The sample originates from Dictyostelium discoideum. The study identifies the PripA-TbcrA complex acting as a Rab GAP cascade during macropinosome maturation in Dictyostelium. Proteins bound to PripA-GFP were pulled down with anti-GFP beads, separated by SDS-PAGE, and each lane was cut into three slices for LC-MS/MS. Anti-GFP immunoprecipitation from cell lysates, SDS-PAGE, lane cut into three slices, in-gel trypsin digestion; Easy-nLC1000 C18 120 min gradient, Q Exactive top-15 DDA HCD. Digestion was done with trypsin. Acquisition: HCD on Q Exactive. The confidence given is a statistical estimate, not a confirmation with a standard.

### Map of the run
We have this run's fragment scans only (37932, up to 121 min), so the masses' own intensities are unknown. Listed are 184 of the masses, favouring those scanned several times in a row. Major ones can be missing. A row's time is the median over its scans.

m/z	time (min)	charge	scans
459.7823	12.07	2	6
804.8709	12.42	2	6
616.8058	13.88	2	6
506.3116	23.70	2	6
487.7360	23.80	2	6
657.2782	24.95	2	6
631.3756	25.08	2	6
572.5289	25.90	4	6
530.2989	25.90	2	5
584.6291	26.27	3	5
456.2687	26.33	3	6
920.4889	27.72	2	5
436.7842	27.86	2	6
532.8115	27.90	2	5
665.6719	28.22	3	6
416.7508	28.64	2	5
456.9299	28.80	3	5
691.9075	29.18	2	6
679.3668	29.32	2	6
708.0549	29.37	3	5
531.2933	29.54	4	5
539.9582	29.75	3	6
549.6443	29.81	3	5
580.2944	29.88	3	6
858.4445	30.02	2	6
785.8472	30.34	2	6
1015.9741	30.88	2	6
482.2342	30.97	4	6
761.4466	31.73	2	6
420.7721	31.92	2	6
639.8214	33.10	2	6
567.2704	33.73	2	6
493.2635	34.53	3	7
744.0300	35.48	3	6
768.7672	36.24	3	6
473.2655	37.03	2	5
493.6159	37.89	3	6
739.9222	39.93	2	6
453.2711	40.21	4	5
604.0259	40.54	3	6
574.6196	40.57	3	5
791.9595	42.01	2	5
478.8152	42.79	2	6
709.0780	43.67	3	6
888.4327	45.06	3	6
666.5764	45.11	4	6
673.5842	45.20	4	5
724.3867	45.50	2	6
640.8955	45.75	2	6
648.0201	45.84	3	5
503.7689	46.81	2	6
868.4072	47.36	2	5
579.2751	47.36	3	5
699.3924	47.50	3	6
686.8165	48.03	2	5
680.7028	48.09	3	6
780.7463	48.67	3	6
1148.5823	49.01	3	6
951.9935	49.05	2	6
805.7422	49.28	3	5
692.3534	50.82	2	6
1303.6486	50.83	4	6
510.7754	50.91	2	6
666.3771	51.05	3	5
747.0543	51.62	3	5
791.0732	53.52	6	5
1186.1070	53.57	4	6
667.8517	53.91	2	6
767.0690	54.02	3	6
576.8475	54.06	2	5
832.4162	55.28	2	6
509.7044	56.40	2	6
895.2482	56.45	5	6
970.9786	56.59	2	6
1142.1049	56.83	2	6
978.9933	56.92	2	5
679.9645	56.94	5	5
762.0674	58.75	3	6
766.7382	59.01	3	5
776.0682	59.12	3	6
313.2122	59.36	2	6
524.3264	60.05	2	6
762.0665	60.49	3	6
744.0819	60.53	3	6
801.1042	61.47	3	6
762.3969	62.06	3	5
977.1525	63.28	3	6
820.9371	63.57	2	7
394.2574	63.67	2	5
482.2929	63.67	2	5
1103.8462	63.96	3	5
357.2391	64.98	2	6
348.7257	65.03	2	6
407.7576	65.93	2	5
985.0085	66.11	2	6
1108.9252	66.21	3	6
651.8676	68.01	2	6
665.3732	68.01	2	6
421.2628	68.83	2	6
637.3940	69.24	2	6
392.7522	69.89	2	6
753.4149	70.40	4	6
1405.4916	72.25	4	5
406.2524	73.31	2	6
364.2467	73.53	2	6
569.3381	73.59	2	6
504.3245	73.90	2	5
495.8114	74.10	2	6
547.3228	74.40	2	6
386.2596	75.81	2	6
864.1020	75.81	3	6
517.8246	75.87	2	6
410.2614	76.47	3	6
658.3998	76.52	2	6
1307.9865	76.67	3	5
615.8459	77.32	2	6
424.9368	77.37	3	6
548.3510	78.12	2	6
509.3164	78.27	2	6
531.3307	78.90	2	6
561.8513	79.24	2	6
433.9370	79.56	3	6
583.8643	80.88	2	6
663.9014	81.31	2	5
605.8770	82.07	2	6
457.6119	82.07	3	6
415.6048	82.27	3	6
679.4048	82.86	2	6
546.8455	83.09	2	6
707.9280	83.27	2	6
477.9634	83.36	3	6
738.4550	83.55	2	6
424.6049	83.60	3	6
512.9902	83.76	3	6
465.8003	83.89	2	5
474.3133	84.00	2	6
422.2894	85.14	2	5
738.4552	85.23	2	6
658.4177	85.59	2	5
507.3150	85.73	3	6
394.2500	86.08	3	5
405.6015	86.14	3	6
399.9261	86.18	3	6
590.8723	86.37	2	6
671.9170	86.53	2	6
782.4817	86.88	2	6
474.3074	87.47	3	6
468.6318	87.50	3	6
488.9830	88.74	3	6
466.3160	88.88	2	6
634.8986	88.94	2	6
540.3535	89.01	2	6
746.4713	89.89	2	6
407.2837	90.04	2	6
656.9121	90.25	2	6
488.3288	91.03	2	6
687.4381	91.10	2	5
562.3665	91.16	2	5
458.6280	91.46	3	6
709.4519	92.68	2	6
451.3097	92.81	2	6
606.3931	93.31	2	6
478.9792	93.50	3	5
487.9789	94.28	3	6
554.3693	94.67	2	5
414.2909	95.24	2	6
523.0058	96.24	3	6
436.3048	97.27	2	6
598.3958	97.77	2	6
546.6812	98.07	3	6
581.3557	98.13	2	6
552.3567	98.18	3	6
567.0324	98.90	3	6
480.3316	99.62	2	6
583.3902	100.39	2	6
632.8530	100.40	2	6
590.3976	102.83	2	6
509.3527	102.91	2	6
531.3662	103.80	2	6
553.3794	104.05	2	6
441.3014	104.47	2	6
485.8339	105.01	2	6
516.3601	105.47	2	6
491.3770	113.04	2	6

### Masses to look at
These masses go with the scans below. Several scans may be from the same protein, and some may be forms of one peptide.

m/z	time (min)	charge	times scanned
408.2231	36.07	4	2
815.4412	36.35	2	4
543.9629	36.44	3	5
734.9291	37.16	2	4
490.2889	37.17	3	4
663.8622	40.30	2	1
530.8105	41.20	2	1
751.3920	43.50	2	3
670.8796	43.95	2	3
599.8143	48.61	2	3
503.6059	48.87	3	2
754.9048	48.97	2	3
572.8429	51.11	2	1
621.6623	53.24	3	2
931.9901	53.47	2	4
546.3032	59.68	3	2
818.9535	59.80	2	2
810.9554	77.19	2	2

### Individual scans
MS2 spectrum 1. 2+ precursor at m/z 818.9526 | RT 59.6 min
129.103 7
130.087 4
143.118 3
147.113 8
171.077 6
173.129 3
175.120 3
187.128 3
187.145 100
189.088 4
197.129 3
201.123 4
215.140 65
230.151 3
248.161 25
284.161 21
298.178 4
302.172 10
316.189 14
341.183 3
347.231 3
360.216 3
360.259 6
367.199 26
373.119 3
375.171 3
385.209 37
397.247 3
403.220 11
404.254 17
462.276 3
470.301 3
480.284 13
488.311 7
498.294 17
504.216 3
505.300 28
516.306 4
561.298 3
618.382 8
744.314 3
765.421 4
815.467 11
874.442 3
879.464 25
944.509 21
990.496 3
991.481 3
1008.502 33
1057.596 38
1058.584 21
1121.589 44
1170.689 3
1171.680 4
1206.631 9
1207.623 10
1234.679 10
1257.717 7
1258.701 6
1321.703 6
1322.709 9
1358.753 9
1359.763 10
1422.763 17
Annotated peaks: {"129.103": "y1-H2O", "130.087": "y1-NH3", "147.113": "y1", "171.077": "int(TS-H2O)", "173.129": "int(SI-CO)", "187.145": "a2", "189.088": "int(TS)", "197.129": "b2-H2O", "201.123": "int(SI)", "215.140": "b2", "230.151": "y2-H2O", "248.161": "y2", "284.161": "int(ITS-H2O)", "298.178": "b3-H2O", "302.172": "int(ITS)", "316.189": "b3", "347.231": "y3", "375.171": "int(NM(ox)I)", "385.209": "b4-H2O", "403.220": "b4", "404.254": "y4", "488.311": "a5", "498.294": "b5-H2O", "504.216": "int(IENM(ox))", "505.300": "y5", "516.306": "b5", "561.298": "y10 2+", "618.382": "y6", "765.421": "y7", "815.467": "y8-CH4SO", "879.464": "y8", "944.509": "y9-CH4SO", "990.496": "y9-H2O", "991.481": "y9-NH3", "1008.502": "y9", "1057.596": "y10-CH4SO", "1121.589": "y10", "1234.679": "y11", "1257.717": "y12-CH4SO", "1321.703": "y12", "1322.709": "y12 iso1", "1358.753": "y13-CH4SO", "1359.763": "y13-CH4SO iso1", "1422.763": "y13"}
Peptide candidates:
1. TITSIIENM(ox)ITGVTK: 99%
Source protein: Large ribosomal subunit protein uL6 (rpl9, Q54XI5)

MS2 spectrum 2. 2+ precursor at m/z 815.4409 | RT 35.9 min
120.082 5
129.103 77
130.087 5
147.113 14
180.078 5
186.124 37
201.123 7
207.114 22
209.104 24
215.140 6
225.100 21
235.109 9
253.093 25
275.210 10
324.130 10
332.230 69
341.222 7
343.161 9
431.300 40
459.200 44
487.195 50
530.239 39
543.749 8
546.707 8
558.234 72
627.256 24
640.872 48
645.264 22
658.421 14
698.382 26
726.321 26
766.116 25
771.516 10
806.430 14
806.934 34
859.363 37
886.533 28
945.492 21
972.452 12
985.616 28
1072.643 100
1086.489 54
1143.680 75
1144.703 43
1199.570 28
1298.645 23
Annotated peaks: {"120.082": "Imm-F", "129.103": "y1-H2O", "130.087": "y1-NH3", "147.113": "y1", "186.124": "int(GK)", "207.114": "a2", "209.104": "int(HA)", "225.100": "int(DH-CO)", "235.109": "b2", "253.093": "int(DH)", "275.210": "y2", "324.130": "int(DHA)", "332.230": "y3", "341.222": "int(INL)", "343.161": "int(DIN)", "431.300": "y4", "459.200": "a4", "487.195": "b4", "530.239": "a5", "543.749": "b10 2+", "558.234": "b5", "627.256": "b6-H2O", "640.872": "y12 2+", "645.264": "b6", "658.421": "y6", "698.382": "y13 2+", "726.321": "b7-H2O", "771.516": "y7", "806.430": "parent-H2O 2+", "806.934": "parent-NH3 2+", "859.363": "b8", "886.533": "y8", "972.452": "b9", "985.616": "y9", "1072.643": "y10", "1086.489": "b10", "1143.680": "y11", "1199.570": "b11", "1298.645": "b12"}
Peptide candidates:
1. SFDHASVDINLVGKK: 99%
Source protein: Large ribosomal subunit protein uL6 (rpl9, Q54XI5)

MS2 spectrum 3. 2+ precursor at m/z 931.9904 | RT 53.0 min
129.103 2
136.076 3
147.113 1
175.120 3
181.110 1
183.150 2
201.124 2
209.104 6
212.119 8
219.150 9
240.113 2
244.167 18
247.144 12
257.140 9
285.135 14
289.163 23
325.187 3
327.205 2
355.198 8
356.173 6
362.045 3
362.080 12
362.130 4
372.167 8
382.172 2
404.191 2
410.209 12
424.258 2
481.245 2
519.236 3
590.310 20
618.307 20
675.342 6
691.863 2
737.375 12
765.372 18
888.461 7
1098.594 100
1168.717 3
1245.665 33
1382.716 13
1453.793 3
Annotated peaks: {"136.076": "Imm-Y", "175.120": "y1", "181.110": "int(AH-CO)", "201.124": "int(VT)", "209.104": "int(AH)", "219.150": "a2", "247.144": "b2", "257.140": "int(HF-CO)", "285.135": "int(HF)", "289.163": "y3", "325.187": "int(PIN)", "327.205": "int(INV)", "356.173": "int(AHF)", "372.167": "int(YAH)", "404.191": "y4", "410.209": "b3", "424.258": "int(PINV)", "481.245": "b4", "519.236": "int(YAHF)", "590.310": "a5", "618.307": "b5", "675.342": "y7", "691.863": "y13 2+", "737.375": "a6", "765.372": "b6", "888.461": "y9", "1098.594": "y11", "1245.665": "y12", "1382.716": "y13"}
Peptide candidates:
1. FVYAHFPINVAVTDGGR: 99%
Source protein: Large ribosomal subunit protein uL6 (rpl9, Q54XI5)

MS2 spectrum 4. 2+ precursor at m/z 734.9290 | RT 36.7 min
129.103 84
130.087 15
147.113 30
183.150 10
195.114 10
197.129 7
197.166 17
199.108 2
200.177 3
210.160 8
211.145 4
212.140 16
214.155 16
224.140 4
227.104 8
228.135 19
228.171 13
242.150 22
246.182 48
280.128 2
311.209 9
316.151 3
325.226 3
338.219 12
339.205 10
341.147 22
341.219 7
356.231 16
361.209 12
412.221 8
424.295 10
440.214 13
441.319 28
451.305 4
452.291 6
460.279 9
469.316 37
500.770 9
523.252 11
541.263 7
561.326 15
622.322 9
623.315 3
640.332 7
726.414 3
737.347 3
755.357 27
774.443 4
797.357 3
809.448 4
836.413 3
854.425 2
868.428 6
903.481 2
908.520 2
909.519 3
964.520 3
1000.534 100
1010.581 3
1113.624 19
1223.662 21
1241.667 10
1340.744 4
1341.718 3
Annotated peaks: {"129.103": "y1-H2O", "130.087": "y1-NH3", "147.113": "y1", "199.108": "int(PE-CO)", "200.177": "a2", "210.160": "b2-H2O", "211.145": "b2-NH3", "214.155": "int(QI-CO)", "227.104": "int(PE)", "228.135": "int(VQ)", "228.171": "b2", "242.150": "int(QI)", "246.182": "y2", "316.151": "int(TVD)", "338.219": "b3-H2O", "339.205": "b3-NH3", "341.147": "int(PEN)", "341.219": "int(VQI)", "356.231": "b3", "361.209": "y3", "440.214": "int(PENV)", "441.319": "a4", "451.305": "b4-H2O", "452.291": "b4-NH3", "460.279": "y4", "469.316": "b4", "500.770": "y9 2+", "541.263": "int(PENVT)", "561.326": "y5", "640.332": "int(PENVTV)", "726.414": "parent-NH3 2+", "774.443": "y7", "809.448": "b7", "903.481": "y8", "908.520": "b8", "909.519": "b8 iso1", "1000.534": "y9", "1113.624": "y10", "1223.662": "b11", "1241.667": "y11", "1340.744": "y12"}
Peptide candidates:
1. KVQIPENVTVDVK: 99%
Source protein: Large ribosomal subunit protein uL6 (rpl9, Q54XI5)

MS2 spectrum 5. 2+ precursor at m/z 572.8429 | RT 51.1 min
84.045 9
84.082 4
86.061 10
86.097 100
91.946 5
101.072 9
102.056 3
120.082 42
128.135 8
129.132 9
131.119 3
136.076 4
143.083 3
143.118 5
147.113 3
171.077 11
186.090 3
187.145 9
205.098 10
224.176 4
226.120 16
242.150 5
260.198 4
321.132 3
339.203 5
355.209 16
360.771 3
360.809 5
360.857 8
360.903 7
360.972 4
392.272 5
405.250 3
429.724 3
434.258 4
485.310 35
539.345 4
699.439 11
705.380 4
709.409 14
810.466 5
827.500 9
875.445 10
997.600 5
Annotated peaks: {"84.045": "Imm-Q-NH3", "84.082": "Imm-K-NH3", "86.097": "Imm-L/I", "101.072": "Imm-Q", "120.082": "Imm-F", "147.113": "y1", "205.098": "b2", "226.120": "int(PQ)", "242.150": "int(LQ)", "260.198": "y2", "339.203": "int(LPQ)", "405.250": "y7-H2O 2+", "485.310": "y4", "699.439": "y6", "810.466": "y7-NH3", "827.500": "y7", "997.600": "y9"}
Peptide candidates:
1. FGLQTLPQLK: 99%
Source protein: Small ribosomal subunit protein uS8m (mrps8, O21036)

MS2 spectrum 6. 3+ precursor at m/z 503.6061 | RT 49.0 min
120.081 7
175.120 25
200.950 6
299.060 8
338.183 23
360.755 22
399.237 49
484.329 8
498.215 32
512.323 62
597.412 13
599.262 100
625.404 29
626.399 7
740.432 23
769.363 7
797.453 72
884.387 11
Annotated peaks: {"175.120": "y1", "338.183": "y2", "399.237": "b3", "484.329": "a4", "498.215": "y3", "512.323": "b4", "597.412": "a5", "599.262": "y4", "625.404": "b5", "740.432": "b6", "769.363": "y6", "797.453": "b7"}
Peptide candidates:
1. RIELLDGITC(cam)YR: 99%
Source protein: Large ribosomal subunit protein uL6 (rpl9, Q54XI5)

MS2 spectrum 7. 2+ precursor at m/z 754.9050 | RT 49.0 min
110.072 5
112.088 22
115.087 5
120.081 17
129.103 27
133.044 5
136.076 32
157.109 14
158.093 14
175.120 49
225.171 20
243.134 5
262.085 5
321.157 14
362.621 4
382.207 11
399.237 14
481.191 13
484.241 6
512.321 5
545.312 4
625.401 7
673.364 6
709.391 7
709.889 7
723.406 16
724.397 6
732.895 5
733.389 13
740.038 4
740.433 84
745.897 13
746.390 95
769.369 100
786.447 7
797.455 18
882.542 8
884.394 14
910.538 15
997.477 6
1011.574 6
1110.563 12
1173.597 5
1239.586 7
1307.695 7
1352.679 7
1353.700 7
The same neutral mass as scan 6, at another charge and at about the same time. The peaks in common include scan 6's b3, b4, b5, b6, b7, y1 and y6.
Annotated peaks: {"112.088": "Imm-R-NH3", "133.044": "Imm-C(cam)", "136.076": "Imm-Y", "157.109": "y1-H2O", "158.093": "y1-NH3", "175.120": "y1", "243.134": "int(IE)", "262.085": "int(TC(cam))", "321.157": "y2-NH3", "382.207": "b3-NH3", "399.237": "b3", "481.191": "y3-NH3", "512.321": "b4", "625.401": "b5", "723.406": "b6-NH3", "740.433": "b6", "745.897": "parent-H2O 2+", "746.390": "parent-NH3 2+", "769.369": "y6", "797.455": "b7", "882.542": "a8", "884.394": "y7", "910.538": "b8", "997.477": "y8", "1011.574": "b9", "1110.563": "y9", "1352.679": "y11"}
Peptide candidates:
1. RIELLDGITC(cam)YR: 99%
Source protein: Large ribosomal subunit protein uL6 (rpl9, Q54XI5)

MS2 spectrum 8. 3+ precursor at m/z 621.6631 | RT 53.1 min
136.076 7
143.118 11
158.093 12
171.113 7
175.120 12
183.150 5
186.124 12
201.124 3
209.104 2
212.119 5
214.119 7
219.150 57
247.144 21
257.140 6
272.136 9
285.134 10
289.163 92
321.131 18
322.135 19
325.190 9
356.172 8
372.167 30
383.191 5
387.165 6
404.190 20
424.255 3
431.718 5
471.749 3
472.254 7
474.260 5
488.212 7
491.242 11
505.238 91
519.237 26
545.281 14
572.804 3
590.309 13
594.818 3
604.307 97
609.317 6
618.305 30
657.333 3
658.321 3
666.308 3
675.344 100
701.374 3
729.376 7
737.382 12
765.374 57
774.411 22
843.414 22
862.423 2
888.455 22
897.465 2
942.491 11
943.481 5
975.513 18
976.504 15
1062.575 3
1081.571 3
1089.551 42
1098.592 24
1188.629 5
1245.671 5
Same neutral mass as scan 3, in a different charge state and at about the same time. The peaks in common include that scan's b6, y1, y3, y4, y7, y9, y11 and y12.
Annotated peaks: {"136.076": "Imm-Y", "143.118": "int(VA-CO)", "158.093": "y1-NH3", "171.113": "int(VA)", "175.120": "y1", "186.124": "int(NV-CO)", "201.124": "int(VT)", "209.104": "int(AH)", "214.119": "int(NV)", "219.150": "a2", "247.144": "b2", "257.140": "int(HF-CO)", "272.136": "y3-NH3", "285.134": "int(HF)", "289.163": "y3", "325.190": "int(PIN)", "356.172": "int(AHF)", "372.167": "int(YAH)", "383.191": "b6 2+", "387.165": "y4-NH3", "404.190": "y4", "424.255": "int(PINV)", "431.718": "b7 2+", "472.254": "int(FPIN)", "488.212": "y5-NH3", "505.238": "y5", "519.237": "int(YAHF)", "545.281": "b9 2+", "590.309": "a5", "594.818": "b10 2+", "604.307": "y6", "618.305": "b5", "657.333": "y7-H2O", "658.321": "y7-NH3", "675.344": "y7", "737.382": "a6", "765.374": "b6", "774.411": "y8", "862.423": "b7", "888.455": "y9", "975.513": "b8", "1081.571": "y11-NH3", "1089.551": "b9", "1098.592": "y11", "1188.629": "b10", "1245.671": "y12"}
Peptide candidates:
1. FVYAHFPINVAVTDGGR: 99%
Source protein: Large ribosomal subunit protein uL6 (rpl9, Q54XI5)

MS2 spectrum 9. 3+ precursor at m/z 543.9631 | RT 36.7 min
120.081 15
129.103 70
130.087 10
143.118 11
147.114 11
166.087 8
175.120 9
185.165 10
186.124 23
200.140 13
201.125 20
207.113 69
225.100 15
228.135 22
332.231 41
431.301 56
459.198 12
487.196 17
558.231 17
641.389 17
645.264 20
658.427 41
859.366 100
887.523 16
Same neutral mass as scan 2, at another charge. Shared peaks include that scan's b4, b5, b6, b8, y1, y3, y4 and y6.
Annotated peaks: {"120.081": "Imm-F", "129.103": "y1-H2O", "130.087": "y1-NH3", "147.114": "y1", "186.124": "int(GK)", "200.140": "int(IN-CO)", "207.113": "a2", "228.135": "int(IN)", "332.231": "y3", "431.301": "y4", "459.198": "a4", "487.196": "b4", "558.231": "b5", "645.264": "b6", "658.427": "y6", "859.366": "b8"}
Peptide candidates:
1. SFDHASVDINLVGKK: 99%
Source protein: Large ribosomal subunit protein uL6 (rpl9, Q54XI5)

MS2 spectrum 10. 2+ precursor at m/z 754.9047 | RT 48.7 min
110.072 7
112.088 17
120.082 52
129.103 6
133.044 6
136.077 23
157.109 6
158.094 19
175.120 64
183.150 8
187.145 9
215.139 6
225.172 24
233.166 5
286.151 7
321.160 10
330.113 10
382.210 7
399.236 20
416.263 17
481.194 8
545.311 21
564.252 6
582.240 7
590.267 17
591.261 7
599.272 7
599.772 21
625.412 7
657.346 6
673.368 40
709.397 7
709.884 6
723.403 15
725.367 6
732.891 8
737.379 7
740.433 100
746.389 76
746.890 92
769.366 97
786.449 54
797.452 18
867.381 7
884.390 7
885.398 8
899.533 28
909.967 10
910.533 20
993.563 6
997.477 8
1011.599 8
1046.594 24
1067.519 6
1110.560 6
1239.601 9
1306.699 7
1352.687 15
The same precursor as scan 7 and at about the same time. Recurring here: that scan's b7, b8, y1, y6, y7, y8, y9 and y11.
Annotated peaks: {"112.088": "Imm-R-NH3", "133.044": "Imm-C(cam)", "136.077": "Imm-Y", "157.109": "y1-H2O", "158.094": "y1-NH3", "175.120": "y1", "187.145": "int(IT-CO)", "215.139": "int(IT)", "321.160": "y2-NH3", "382.210": "b3-NH3", "399.236": "b3", "481.194": "y3-NH3", "582.240": "y4-NH3", "599.272": "y4", "625.412": "b5", "723.403": "b6-NH3", "740.433": "b6", "746.389": "parent-NH3 2+", "746.890": "parent-NH3 2+ iso1", "769.366": "y6", "797.452": "b7", "867.381": "y7-NH3", "884.390": "y7", "885.398": "y7 iso1", "910.533": "b8", "993.563": "b9-H2O", "997.477": "y8", "1011.599": "b9", "1110.560": "y9", "1239.601": "y10", "1352.687": "y11"}
Peptide candidates:
1. RIELLDGITC(cam)YR: 99%
Source protein: Large ribosomal subunit protein uL6 (rpl9, Q54XI5)

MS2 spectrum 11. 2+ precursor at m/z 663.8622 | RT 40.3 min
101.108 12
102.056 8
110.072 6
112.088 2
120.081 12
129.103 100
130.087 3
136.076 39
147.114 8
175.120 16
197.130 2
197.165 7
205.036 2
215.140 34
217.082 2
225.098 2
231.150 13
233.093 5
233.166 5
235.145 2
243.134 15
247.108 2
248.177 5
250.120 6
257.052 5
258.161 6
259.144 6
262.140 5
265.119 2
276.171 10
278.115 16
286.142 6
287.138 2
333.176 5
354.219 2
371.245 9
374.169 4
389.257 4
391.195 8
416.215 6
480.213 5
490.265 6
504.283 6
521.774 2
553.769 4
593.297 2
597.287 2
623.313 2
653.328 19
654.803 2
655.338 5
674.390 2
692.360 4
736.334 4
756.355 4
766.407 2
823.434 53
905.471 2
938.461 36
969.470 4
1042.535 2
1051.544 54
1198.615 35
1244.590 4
Annotated peaks: {"101.108": "a1", "102.056": "Imm-E", "112.088": "Imm-R-NH3", "120.081": "Imm-F", "136.076": "Imm-Y", "175.120": "y1", "217.082": "int(SE)", "248.177": "a2", "258.161": "b2-H2O", "259.144": "b2-NH3", "276.171": "b2", "286.142": "int(LDG)", "287.138": "y2-NH3", "371.245": "b3-H2O", "374.169": "y3-NH3", "389.257": "b3", "391.195": "y3", "490.265": "y4", "504.283": "b4", "653.328": "y5", "674.390": "b6", "766.407": "y6", "823.434": "y7", "938.461": "y8", "1051.544": "y9", "1198.615": "y10"}
Peptide candidates:
1. KFLDGIYVSER: 99%
Source protein: Large ribosomal subunit protein uL6 (rpl9, Q54XI5)
Probable second peptide in the scan: LEYNYNSHNVYIM(ox)ADK (3+, m/z 663.97): y1 147.114, b2 243.134, y2 262.140, y3 333.176, y4 480.213, y5 593.297, y8 969.470

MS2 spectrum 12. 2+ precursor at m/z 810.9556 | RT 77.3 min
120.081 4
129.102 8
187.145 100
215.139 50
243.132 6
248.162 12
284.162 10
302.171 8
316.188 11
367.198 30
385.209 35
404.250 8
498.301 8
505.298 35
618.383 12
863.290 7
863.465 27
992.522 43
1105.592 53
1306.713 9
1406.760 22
Compared with scan 1, this peptide measures about 15.99 Da lighter. Shared peaks include that scan's b2, b3, y2, y4, y5 and y6. Moved by the same mass: scan 1's y8 to 863.465, y10 to 1105.592, y13 to 1406.760.
Annotated peaks: {"129.102": "y1-H2O", "187.145": "a2", "215.139": "b2", "243.132": "int(IE)", "248.162": "y2", "284.162": "int(ITS-H2O)", "302.171": "int(ITS)", "316.188": "b3", "385.209": "b4-H2O", "404.250": "y4", "505.298": "y5", "618.383": "y6", "863.465": "y8", "1105.592": "y10", "1406.760": "y13"}
Peptide candidates:
1. TITSIIENMITGVTK: 99%
Source protein: Large ribosomal subunit protein uL6 (rpl9, Q54XI5)

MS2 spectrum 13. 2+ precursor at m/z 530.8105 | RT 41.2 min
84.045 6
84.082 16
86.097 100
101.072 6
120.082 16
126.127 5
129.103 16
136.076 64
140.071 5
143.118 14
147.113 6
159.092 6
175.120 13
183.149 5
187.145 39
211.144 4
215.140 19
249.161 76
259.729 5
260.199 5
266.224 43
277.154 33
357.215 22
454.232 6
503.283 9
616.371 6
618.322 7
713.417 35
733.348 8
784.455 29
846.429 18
Annotated peaks: {"84.045": "Imm-E-H2O", "84.082": "Imm-K-NH3", "86.097": "Imm-L/I", "129.103": "y1-H2O", "136.076": "Imm-Y", "147.113": "y1", "183.149": "int(PL-CO)", "211.144": "int(PL)", "249.161": "a2", "260.199": "y2", "277.154": "b2", "357.215": "y7 2+", "454.232": "int(PLGGE)", "503.283": "y5", "616.371": "y6", "713.417": "y7", "784.455": "y8"}
Peptide candidates:
1. LYAPLGGEIK: 99%
Source protein: Small ribosomal subunit protein uS8m (mrps8, O21036)

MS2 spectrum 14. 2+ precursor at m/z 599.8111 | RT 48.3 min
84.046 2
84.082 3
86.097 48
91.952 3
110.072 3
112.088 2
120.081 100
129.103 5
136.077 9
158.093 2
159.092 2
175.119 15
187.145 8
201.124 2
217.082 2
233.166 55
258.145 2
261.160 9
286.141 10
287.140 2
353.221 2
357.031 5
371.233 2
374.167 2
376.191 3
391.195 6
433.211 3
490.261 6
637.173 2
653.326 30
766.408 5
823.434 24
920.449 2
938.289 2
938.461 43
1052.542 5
Against scan 11, this peptide measures about 128.10 Da lighter. Shared peaks include scan 11's y1, y3, y4, y5, y6, y7 and y8. Shifted by that mass: scan 11's b3 to 261.160 (b2 here), b4 to 376.191 (b3 here).
Annotated peaks: {"84.046": "Imm-E-H2O", "86.097": "Imm-L/I", "112.088": "Imm-R-NH3", "120.081": "Imm-F", "136.077": "Imm-Y", "158.093": "y1-NH3", "175.119": "y1", "217.082": "int(SE)", "233.166": "a2", "261.160": "b2", "286.141": "int(LDG)", "374.167": "y3-NH3", "376.191": "b3", "391.195": "y3", "433.211": "b4", "490.261": "y4", "653.326": "y5", "766.408": "y6", "823.434": "y7", "920.449": "y8-H2O", "938.461": "y8"}
Peptide candidates:
1. FLDGIYVSER: 99%
Source protein: Large ribosomal subunit protein uL6 (rpl9, Q54XI5)

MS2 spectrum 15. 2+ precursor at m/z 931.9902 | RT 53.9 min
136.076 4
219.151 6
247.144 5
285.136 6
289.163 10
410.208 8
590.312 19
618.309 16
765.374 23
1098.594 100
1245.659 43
Same precursor as scan 3. Shared peaks include scan 3's b2, b3, b5, b6, y3, y11 and y12.
Annotated peaks: {"136.076": "Imm-Y", "219.151": "a2", "247.144": "b2", "285.136": "int(HF)", "289.163": "y3", "410.208": "b3", "590.312": "a5", "618.309": "b5", "765.374": "b6", "1098.594": "y11", "1245.659": "y12"}
Peptide candidates:
1. FVYAHFPINVAVTDGGR: 90%
Source protein: Large ribosomal subunit protein uL6 (rpl9, Q54XI5)

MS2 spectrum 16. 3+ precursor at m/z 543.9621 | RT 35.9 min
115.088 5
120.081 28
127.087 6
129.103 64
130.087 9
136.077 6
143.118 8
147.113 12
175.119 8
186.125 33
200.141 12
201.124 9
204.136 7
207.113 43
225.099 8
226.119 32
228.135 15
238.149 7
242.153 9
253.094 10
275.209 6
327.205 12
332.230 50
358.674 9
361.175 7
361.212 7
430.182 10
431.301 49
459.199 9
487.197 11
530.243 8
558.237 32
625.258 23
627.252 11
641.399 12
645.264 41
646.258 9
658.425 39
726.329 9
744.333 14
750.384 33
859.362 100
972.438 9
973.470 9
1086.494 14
The same neutral mass as scan 2, in a different charge state and at about the same time. Shared peaks include that scan's b8, b9, b10, y1, y2, y3, y4 and y6.
Annotated peaks: {"120.081": "Imm-F", "129.103": "y1-H2O", "130.087": "y1-NH3", "147.113": "y1", "186.125": "int(GK)", "200.141": "int(IN-CO)", "207.113": "a2", "225.099": "int(DH-CO)", "228.135": "int(IN)", "253.094": "int(DH)", "275.209": "y2", "327.205": "int(NLV)", "332.230": "y3", "430.182": "b8 2+", "431.301": "y4", "459.199": "a4", "487.197": "b4", "558.237": "b5", "627.252": "b6-H2O", "641.399": "y6-NH3", "645.264": "b6", "658.425": "y6", "726.329": "b7-H2O", "744.333": "b7", "859.362": "b8", "972.438": "b9", "1086.494": "b10"}
Peptide candidates:
1. SFDHASVDINLVGKK: 99%
Source protein: Large ribosomal subunit protein uL6 (rpl9, Q54XI5)

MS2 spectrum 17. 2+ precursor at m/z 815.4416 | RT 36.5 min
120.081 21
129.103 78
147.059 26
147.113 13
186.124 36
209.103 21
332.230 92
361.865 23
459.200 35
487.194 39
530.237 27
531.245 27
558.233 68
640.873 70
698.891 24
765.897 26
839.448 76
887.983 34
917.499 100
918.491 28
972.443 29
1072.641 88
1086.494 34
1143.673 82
The same neutral mass as scan 9, in a different charge state and at about the same time. The peaks in common include that scan's b4, b5, y1 and y3.
Annotated peaks: {"120.081": "Imm-F", "129.103": "y1-H2O", "147.113": "y1", "186.124": "int(GK)", "209.103": "int(HA)", "332.230": "y3", "459.200": "a4", "487.194": "b4", "530.237": "a5", "558.233": "b5", "640.873": "y12 2+", "972.443": "b9", "1072.641": "y10", "1086.494": "b10", "1143.673": "y11"}
Peptide candidates:
1. SFDHASVDINLVGKK: 99%
Source protein: Large ribosomal subunit protein uL6 (rpl9, Q54XI5)

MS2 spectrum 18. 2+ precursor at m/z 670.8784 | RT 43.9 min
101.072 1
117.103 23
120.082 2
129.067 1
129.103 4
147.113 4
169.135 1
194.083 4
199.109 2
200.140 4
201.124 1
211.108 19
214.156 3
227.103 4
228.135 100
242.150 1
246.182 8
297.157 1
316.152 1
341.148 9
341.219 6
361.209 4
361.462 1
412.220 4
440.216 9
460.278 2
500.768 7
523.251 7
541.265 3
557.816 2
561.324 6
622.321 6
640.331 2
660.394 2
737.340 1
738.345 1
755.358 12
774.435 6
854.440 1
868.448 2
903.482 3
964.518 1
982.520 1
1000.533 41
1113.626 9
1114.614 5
Against scan 4, the neutral mass is about 128.10 Da lighter. Shared peaks include that scan's y3, y4, y5, y7, y8, y9, y9 2+ and y10. Moved by the same mass: scan 4's b3 to 228.135 (b2 here), b4 to 341.219 (b3 here).
Annotated peaks: {"101.072": "Imm-Q", "129.103": "y1-H2O", "147.113": "y1", "199.109": "int(PE-CO)", "200.140": "a2", "201.124": "int(VT)", "211.108": "b2-NH3", "214.156": "int(QI-CO)", "227.103": "int(PE)", "228.135": "b2", "242.150": "int(QI)", "246.182": "y2", "316.152": "int(TVD)", "341.148": "int(PEN)", "341.219": "b3", "361.209": "y3", "440.216": "int(PENV)", "460.278": "y4", "500.768": "y9 2+", "541.265": "int(PENVT)", "561.324": "y5", "640.331": "int(PENVTV)", "660.394": "y6", "774.435": "y7", "903.482": "y8", "982.520": "y9-H2O", "1000.533": "y9", "1113.626": "y10"}
Peptide candidates:
1. VQIPENVTVDVK: 99%
Source protein: Large ribosomal subunit protein uL6 (rpl9, Q54XI5)

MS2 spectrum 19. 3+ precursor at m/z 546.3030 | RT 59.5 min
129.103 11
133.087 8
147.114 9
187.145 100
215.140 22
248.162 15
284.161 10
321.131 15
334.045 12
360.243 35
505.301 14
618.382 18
Same neutral mass as scan 1, at another charge and at about the same time. Recurring here: that scan's b2, y1, y2, y5 and y6.
Annotated peaks: {"129.103": "y1-H2O", "147.114": "y1", "187.145": "a2", "215.140": "b2", "248.162": "y2", "505.301": "y5", "618.382": "y6"}
Peptide candidates:
1. TITSIIENM(ox)ITGVTK: 90%
Source protein: Large ribosomal subunit protein uL6 (rpl9, Q54XI5)

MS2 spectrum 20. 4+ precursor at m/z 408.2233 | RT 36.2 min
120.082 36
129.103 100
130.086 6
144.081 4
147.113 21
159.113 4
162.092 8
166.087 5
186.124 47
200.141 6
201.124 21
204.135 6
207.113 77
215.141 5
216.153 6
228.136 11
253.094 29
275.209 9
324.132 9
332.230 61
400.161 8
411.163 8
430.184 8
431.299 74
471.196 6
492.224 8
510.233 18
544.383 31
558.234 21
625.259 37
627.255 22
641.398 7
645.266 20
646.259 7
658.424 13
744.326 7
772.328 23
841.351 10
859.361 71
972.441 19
The same neutral mass as scan 16, in a different charge state and at about the same time. Recurring here: scan 16's b8, b8 2+, b9, y1, y2, y3, y4 and y6.
Annotated peaks: {"120.082": "Imm-F", "129.103": "y1-H2O", "130.086": "y1-NH3", "147.113": "y1", "186.124": "int(GK)", "200.141": "int(IN-CO)", "207.113": "a2", "216.153": "y4 2+", "228.136": "int(IN)", "253.094": "int(DH)", "275.209": "y2", "324.132": "int(DHA)", "332.230": "y3", "400.161": "int(FDH)", "411.163": "int(DHAS)", "430.184": "b8 2+", "431.299": "y4", "544.383": "y5", "558.234": "b5", "627.255": "b6-H2O", "641.398": "y6-NH3", "645.266": "b6", "658.424": "y6", "841.351": "b8-H2O", "859.361": "b8", "972.441": "b9"}
Peptide candidates:
1. SFDHASVDINLVGKK: 99%
Source protein: Large ribosomal subunit protein uL6 (rpl9, Q54XI5)

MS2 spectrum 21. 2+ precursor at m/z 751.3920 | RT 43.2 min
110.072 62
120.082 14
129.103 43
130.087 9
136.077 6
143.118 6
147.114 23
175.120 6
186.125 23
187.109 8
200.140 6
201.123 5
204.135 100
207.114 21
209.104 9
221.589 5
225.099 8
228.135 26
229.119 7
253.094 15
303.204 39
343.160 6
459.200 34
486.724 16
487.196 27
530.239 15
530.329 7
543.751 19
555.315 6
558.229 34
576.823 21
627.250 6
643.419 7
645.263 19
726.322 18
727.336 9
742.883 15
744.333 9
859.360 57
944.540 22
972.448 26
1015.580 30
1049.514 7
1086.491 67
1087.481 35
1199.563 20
Compared with scan 20, this peptide measures about 128.09 Da lighter. Recurring here: scan 20's b5, b6, b8, b9 and y1. Shifted by that mass: scan 20's y3 to 204.135 (y2 here), y4 to 303.204 (y3 here), y6 to 530.329 (y5 here).
Annotated peaks: {"110.072": "Imm-H", "120.082": "Imm-F", "129.103": "y1-H2O", "130.087": "y1-NH3", "147.114": "y1", "186.125": "y2-H2O", "187.109": "y2-NH3", "200.140": "int(IN-CO)", "201.123": "int(DI-CO)", "204.135": "y2", "207.114": "a2", "209.104": "int(HA)", "225.099": "int(DH-CO)", "228.135": "int(IN)", "229.119": "int(DI)", "253.094": "int(DH)", "303.204": "y3", "343.160": "int(DIN)", "459.200": "a4", "486.724": "b9 2+", "487.196": "b4", "530.239": "a5", "530.329": "y5", "543.751": "b10 2+", "558.229": "b5", "576.823": "y11 2+", "627.250": "b6-H2O", "643.419": "y6", "645.263": "b6", "726.322": "b7-H2O", "742.883": "parent-NH3 2+", "744.333": "b7", "859.360": "b8", "944.540": "y9", "972.448": "b9", "1015.580": "y10", "1086.491": "b10", "1199.563": "b11"}
Peptide candidates:
1. SFDHASVDINLVGK: 99%
Source protein: Large ribosomal subunit protein uL6 (rpl9, Q54XI5)

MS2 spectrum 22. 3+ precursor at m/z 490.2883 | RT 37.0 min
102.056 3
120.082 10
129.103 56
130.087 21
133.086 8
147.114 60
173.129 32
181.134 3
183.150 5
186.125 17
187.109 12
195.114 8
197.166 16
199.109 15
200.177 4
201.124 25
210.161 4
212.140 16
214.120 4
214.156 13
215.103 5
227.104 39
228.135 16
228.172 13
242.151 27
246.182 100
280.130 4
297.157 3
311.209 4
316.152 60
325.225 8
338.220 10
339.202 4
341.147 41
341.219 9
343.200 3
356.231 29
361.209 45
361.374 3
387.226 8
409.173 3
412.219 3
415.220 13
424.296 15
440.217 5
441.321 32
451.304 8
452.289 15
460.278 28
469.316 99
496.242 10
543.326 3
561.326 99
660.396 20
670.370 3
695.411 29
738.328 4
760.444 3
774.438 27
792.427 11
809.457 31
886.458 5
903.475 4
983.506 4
The same neutral mass as scan 4, at another charge and at about the same time. Recurring here: that scan's b7, y1, y2, y3, y4, y5, y7 and y8.
Annotated peaks: {"102.056": "Imm-E", "129.103": "y1-H2O", "130.087": "y1-NH3", "147.114": "y1", "173.129": "int(VT-CO)", "186.125": "int(NV-CO)", "187.109": "int(VD-CO)", "199.109": "int(PE-CO)", "200.177": "a2", "201.124": "int(VT)", "210.161": "b2-H2O", "214.120": "int(NV)", "214.156": "int(QI-CO)", "215.103": "int(VD)", "227.104": "int(PE)", "228.135": "int(VQ)", "228.172": "b2", "242.151": "int(QI)", "246.182": "y2", "316.152": "int(TVD)", "338.220": "b3-H2O", "339.202": "b3-NH3", "341.147": "int(PEN)", "341.219": "int(VQI)", "343.200": "y3-H2O", "356.231": "b3", "361.209": "y3", "415.220": "int(VTVD)", "440.217": "int(PENV)", "441.321": "a4", "451.304": "b4-H2O", "452.289": "b4-NH3", "460.278": "y4", "469.316": "b4", "561.326": "y5", "660.396": "y6", "695.411": "b6", "774.438": "y7", "792.427": "b7-NH3", "809.457": "b7", "886.458": "y8-NH3", "903.475": "y8", "983.506": "y9-NH3"}
Peptide candidates:
1. KVQIPENVTVDVK: 99%
Source protein: Large ribosomal subunit protein uL6 (rpl9, Q54XI5)

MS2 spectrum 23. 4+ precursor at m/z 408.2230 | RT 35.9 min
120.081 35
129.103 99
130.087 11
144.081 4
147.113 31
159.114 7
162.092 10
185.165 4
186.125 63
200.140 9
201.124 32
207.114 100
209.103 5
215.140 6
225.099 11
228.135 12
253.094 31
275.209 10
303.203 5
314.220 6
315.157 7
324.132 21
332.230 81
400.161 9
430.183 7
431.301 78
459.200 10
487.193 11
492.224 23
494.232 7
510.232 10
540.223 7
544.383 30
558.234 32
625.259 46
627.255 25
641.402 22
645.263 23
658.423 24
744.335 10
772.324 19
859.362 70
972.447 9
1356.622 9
Same precursor as scan 20 and at about the same time. Shared peaks include scan 20's b8 2+, b9, y1, y2, y3, y4, y5 and y6.
Annotated peaks: {"120.081": "Imm-F", "129.103": "y1-H2O", "130.087": "y1-NH3", "147.113": "y1", "186.125": "int(GK)", "200.140": "int(IN-CO)", "207.114": "a2", "209.103": "int(HA)", "225.099": "int(DH-CO)", "228.135": "int(IN)", "253.094": "int(DH)", "275.209": "y2", "314.220": "y3-H2O", "324.132": "int(DHA)", "332.230": "y3", "400.161": "int(FDH)", "430.183": "b8 2+", "431.301": "y4", "459.200": "a4", "487.193": "b4", "540.223": "b5-H2O", "544.383": "y5", "558.234": "b5", "627.255": "b6-H2O", "641.402": "y6-NH3", "645.263": "b6", "658.423": "y6", "744.335": "b7", "859.362": "b8", "972.447": "b9"}
Peptide candidates:
1. SFDHASVDINLVGKK: 99%
Source protein: Large ribosomal subunit protein uL6 (rpl9, Q54XI5)

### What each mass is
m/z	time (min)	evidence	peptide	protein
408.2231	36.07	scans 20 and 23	SFDHASVDINLVGKK	rpl9
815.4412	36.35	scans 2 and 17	SFDHASVDINLVGKK	rpl9
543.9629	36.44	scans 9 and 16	SFDHASVDINLVGKK	rpl9
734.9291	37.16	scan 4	KVQIPENVTVDVK	rpl9
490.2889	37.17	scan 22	KVQIPENVTVDVK	rpl9
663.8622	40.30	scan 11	KFLDGIYVSER	rpl9
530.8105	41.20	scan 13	LYAPLGGEIK	mrps8
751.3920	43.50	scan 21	SFDHASVDINLVGK	rpl9
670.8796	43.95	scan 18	VQIPENVTVDVK	rpl9
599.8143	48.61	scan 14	FLDGIYVSER	rpl9
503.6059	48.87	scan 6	RIELLDGITC(cam)YR	rpl9
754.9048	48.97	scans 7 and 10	RIELLDGITC(cam)YR	rpl9
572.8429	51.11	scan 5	FGLQTLPQLK	mrps8
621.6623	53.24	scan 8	FVYAHFPINVAVTDGGR	rpl9
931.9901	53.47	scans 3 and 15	FVYAHFPINVAVTDGGR	rpl9
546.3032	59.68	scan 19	TITSIIENM(ox)ITGVTK	rpl9
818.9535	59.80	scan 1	TITSIIENM(ox)ITGVTK	rpl9
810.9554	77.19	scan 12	TITSIIENMITGVTK	rpl9

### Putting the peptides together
- Scans 1, 2, 3, 4, 6, 7, 8, 9, 10, 11, 12, 14, 15, 16, 17, 18, 19, 20, 21, 22 and 23: 9 peptides of Large ribosomal subunit protein uL6 (rpl9, Q54XI5). These scans cover residues 9-21, 37-51, 70-84, 92-108, 123-134 and 172-182 of its 188 residues.
- Scans 5 and 13: 2 peptides of Small ribosomal subunit protein uS8m (mrps8, O21036). These scans cover residues 106-115 and 121-130 of its 152 residues.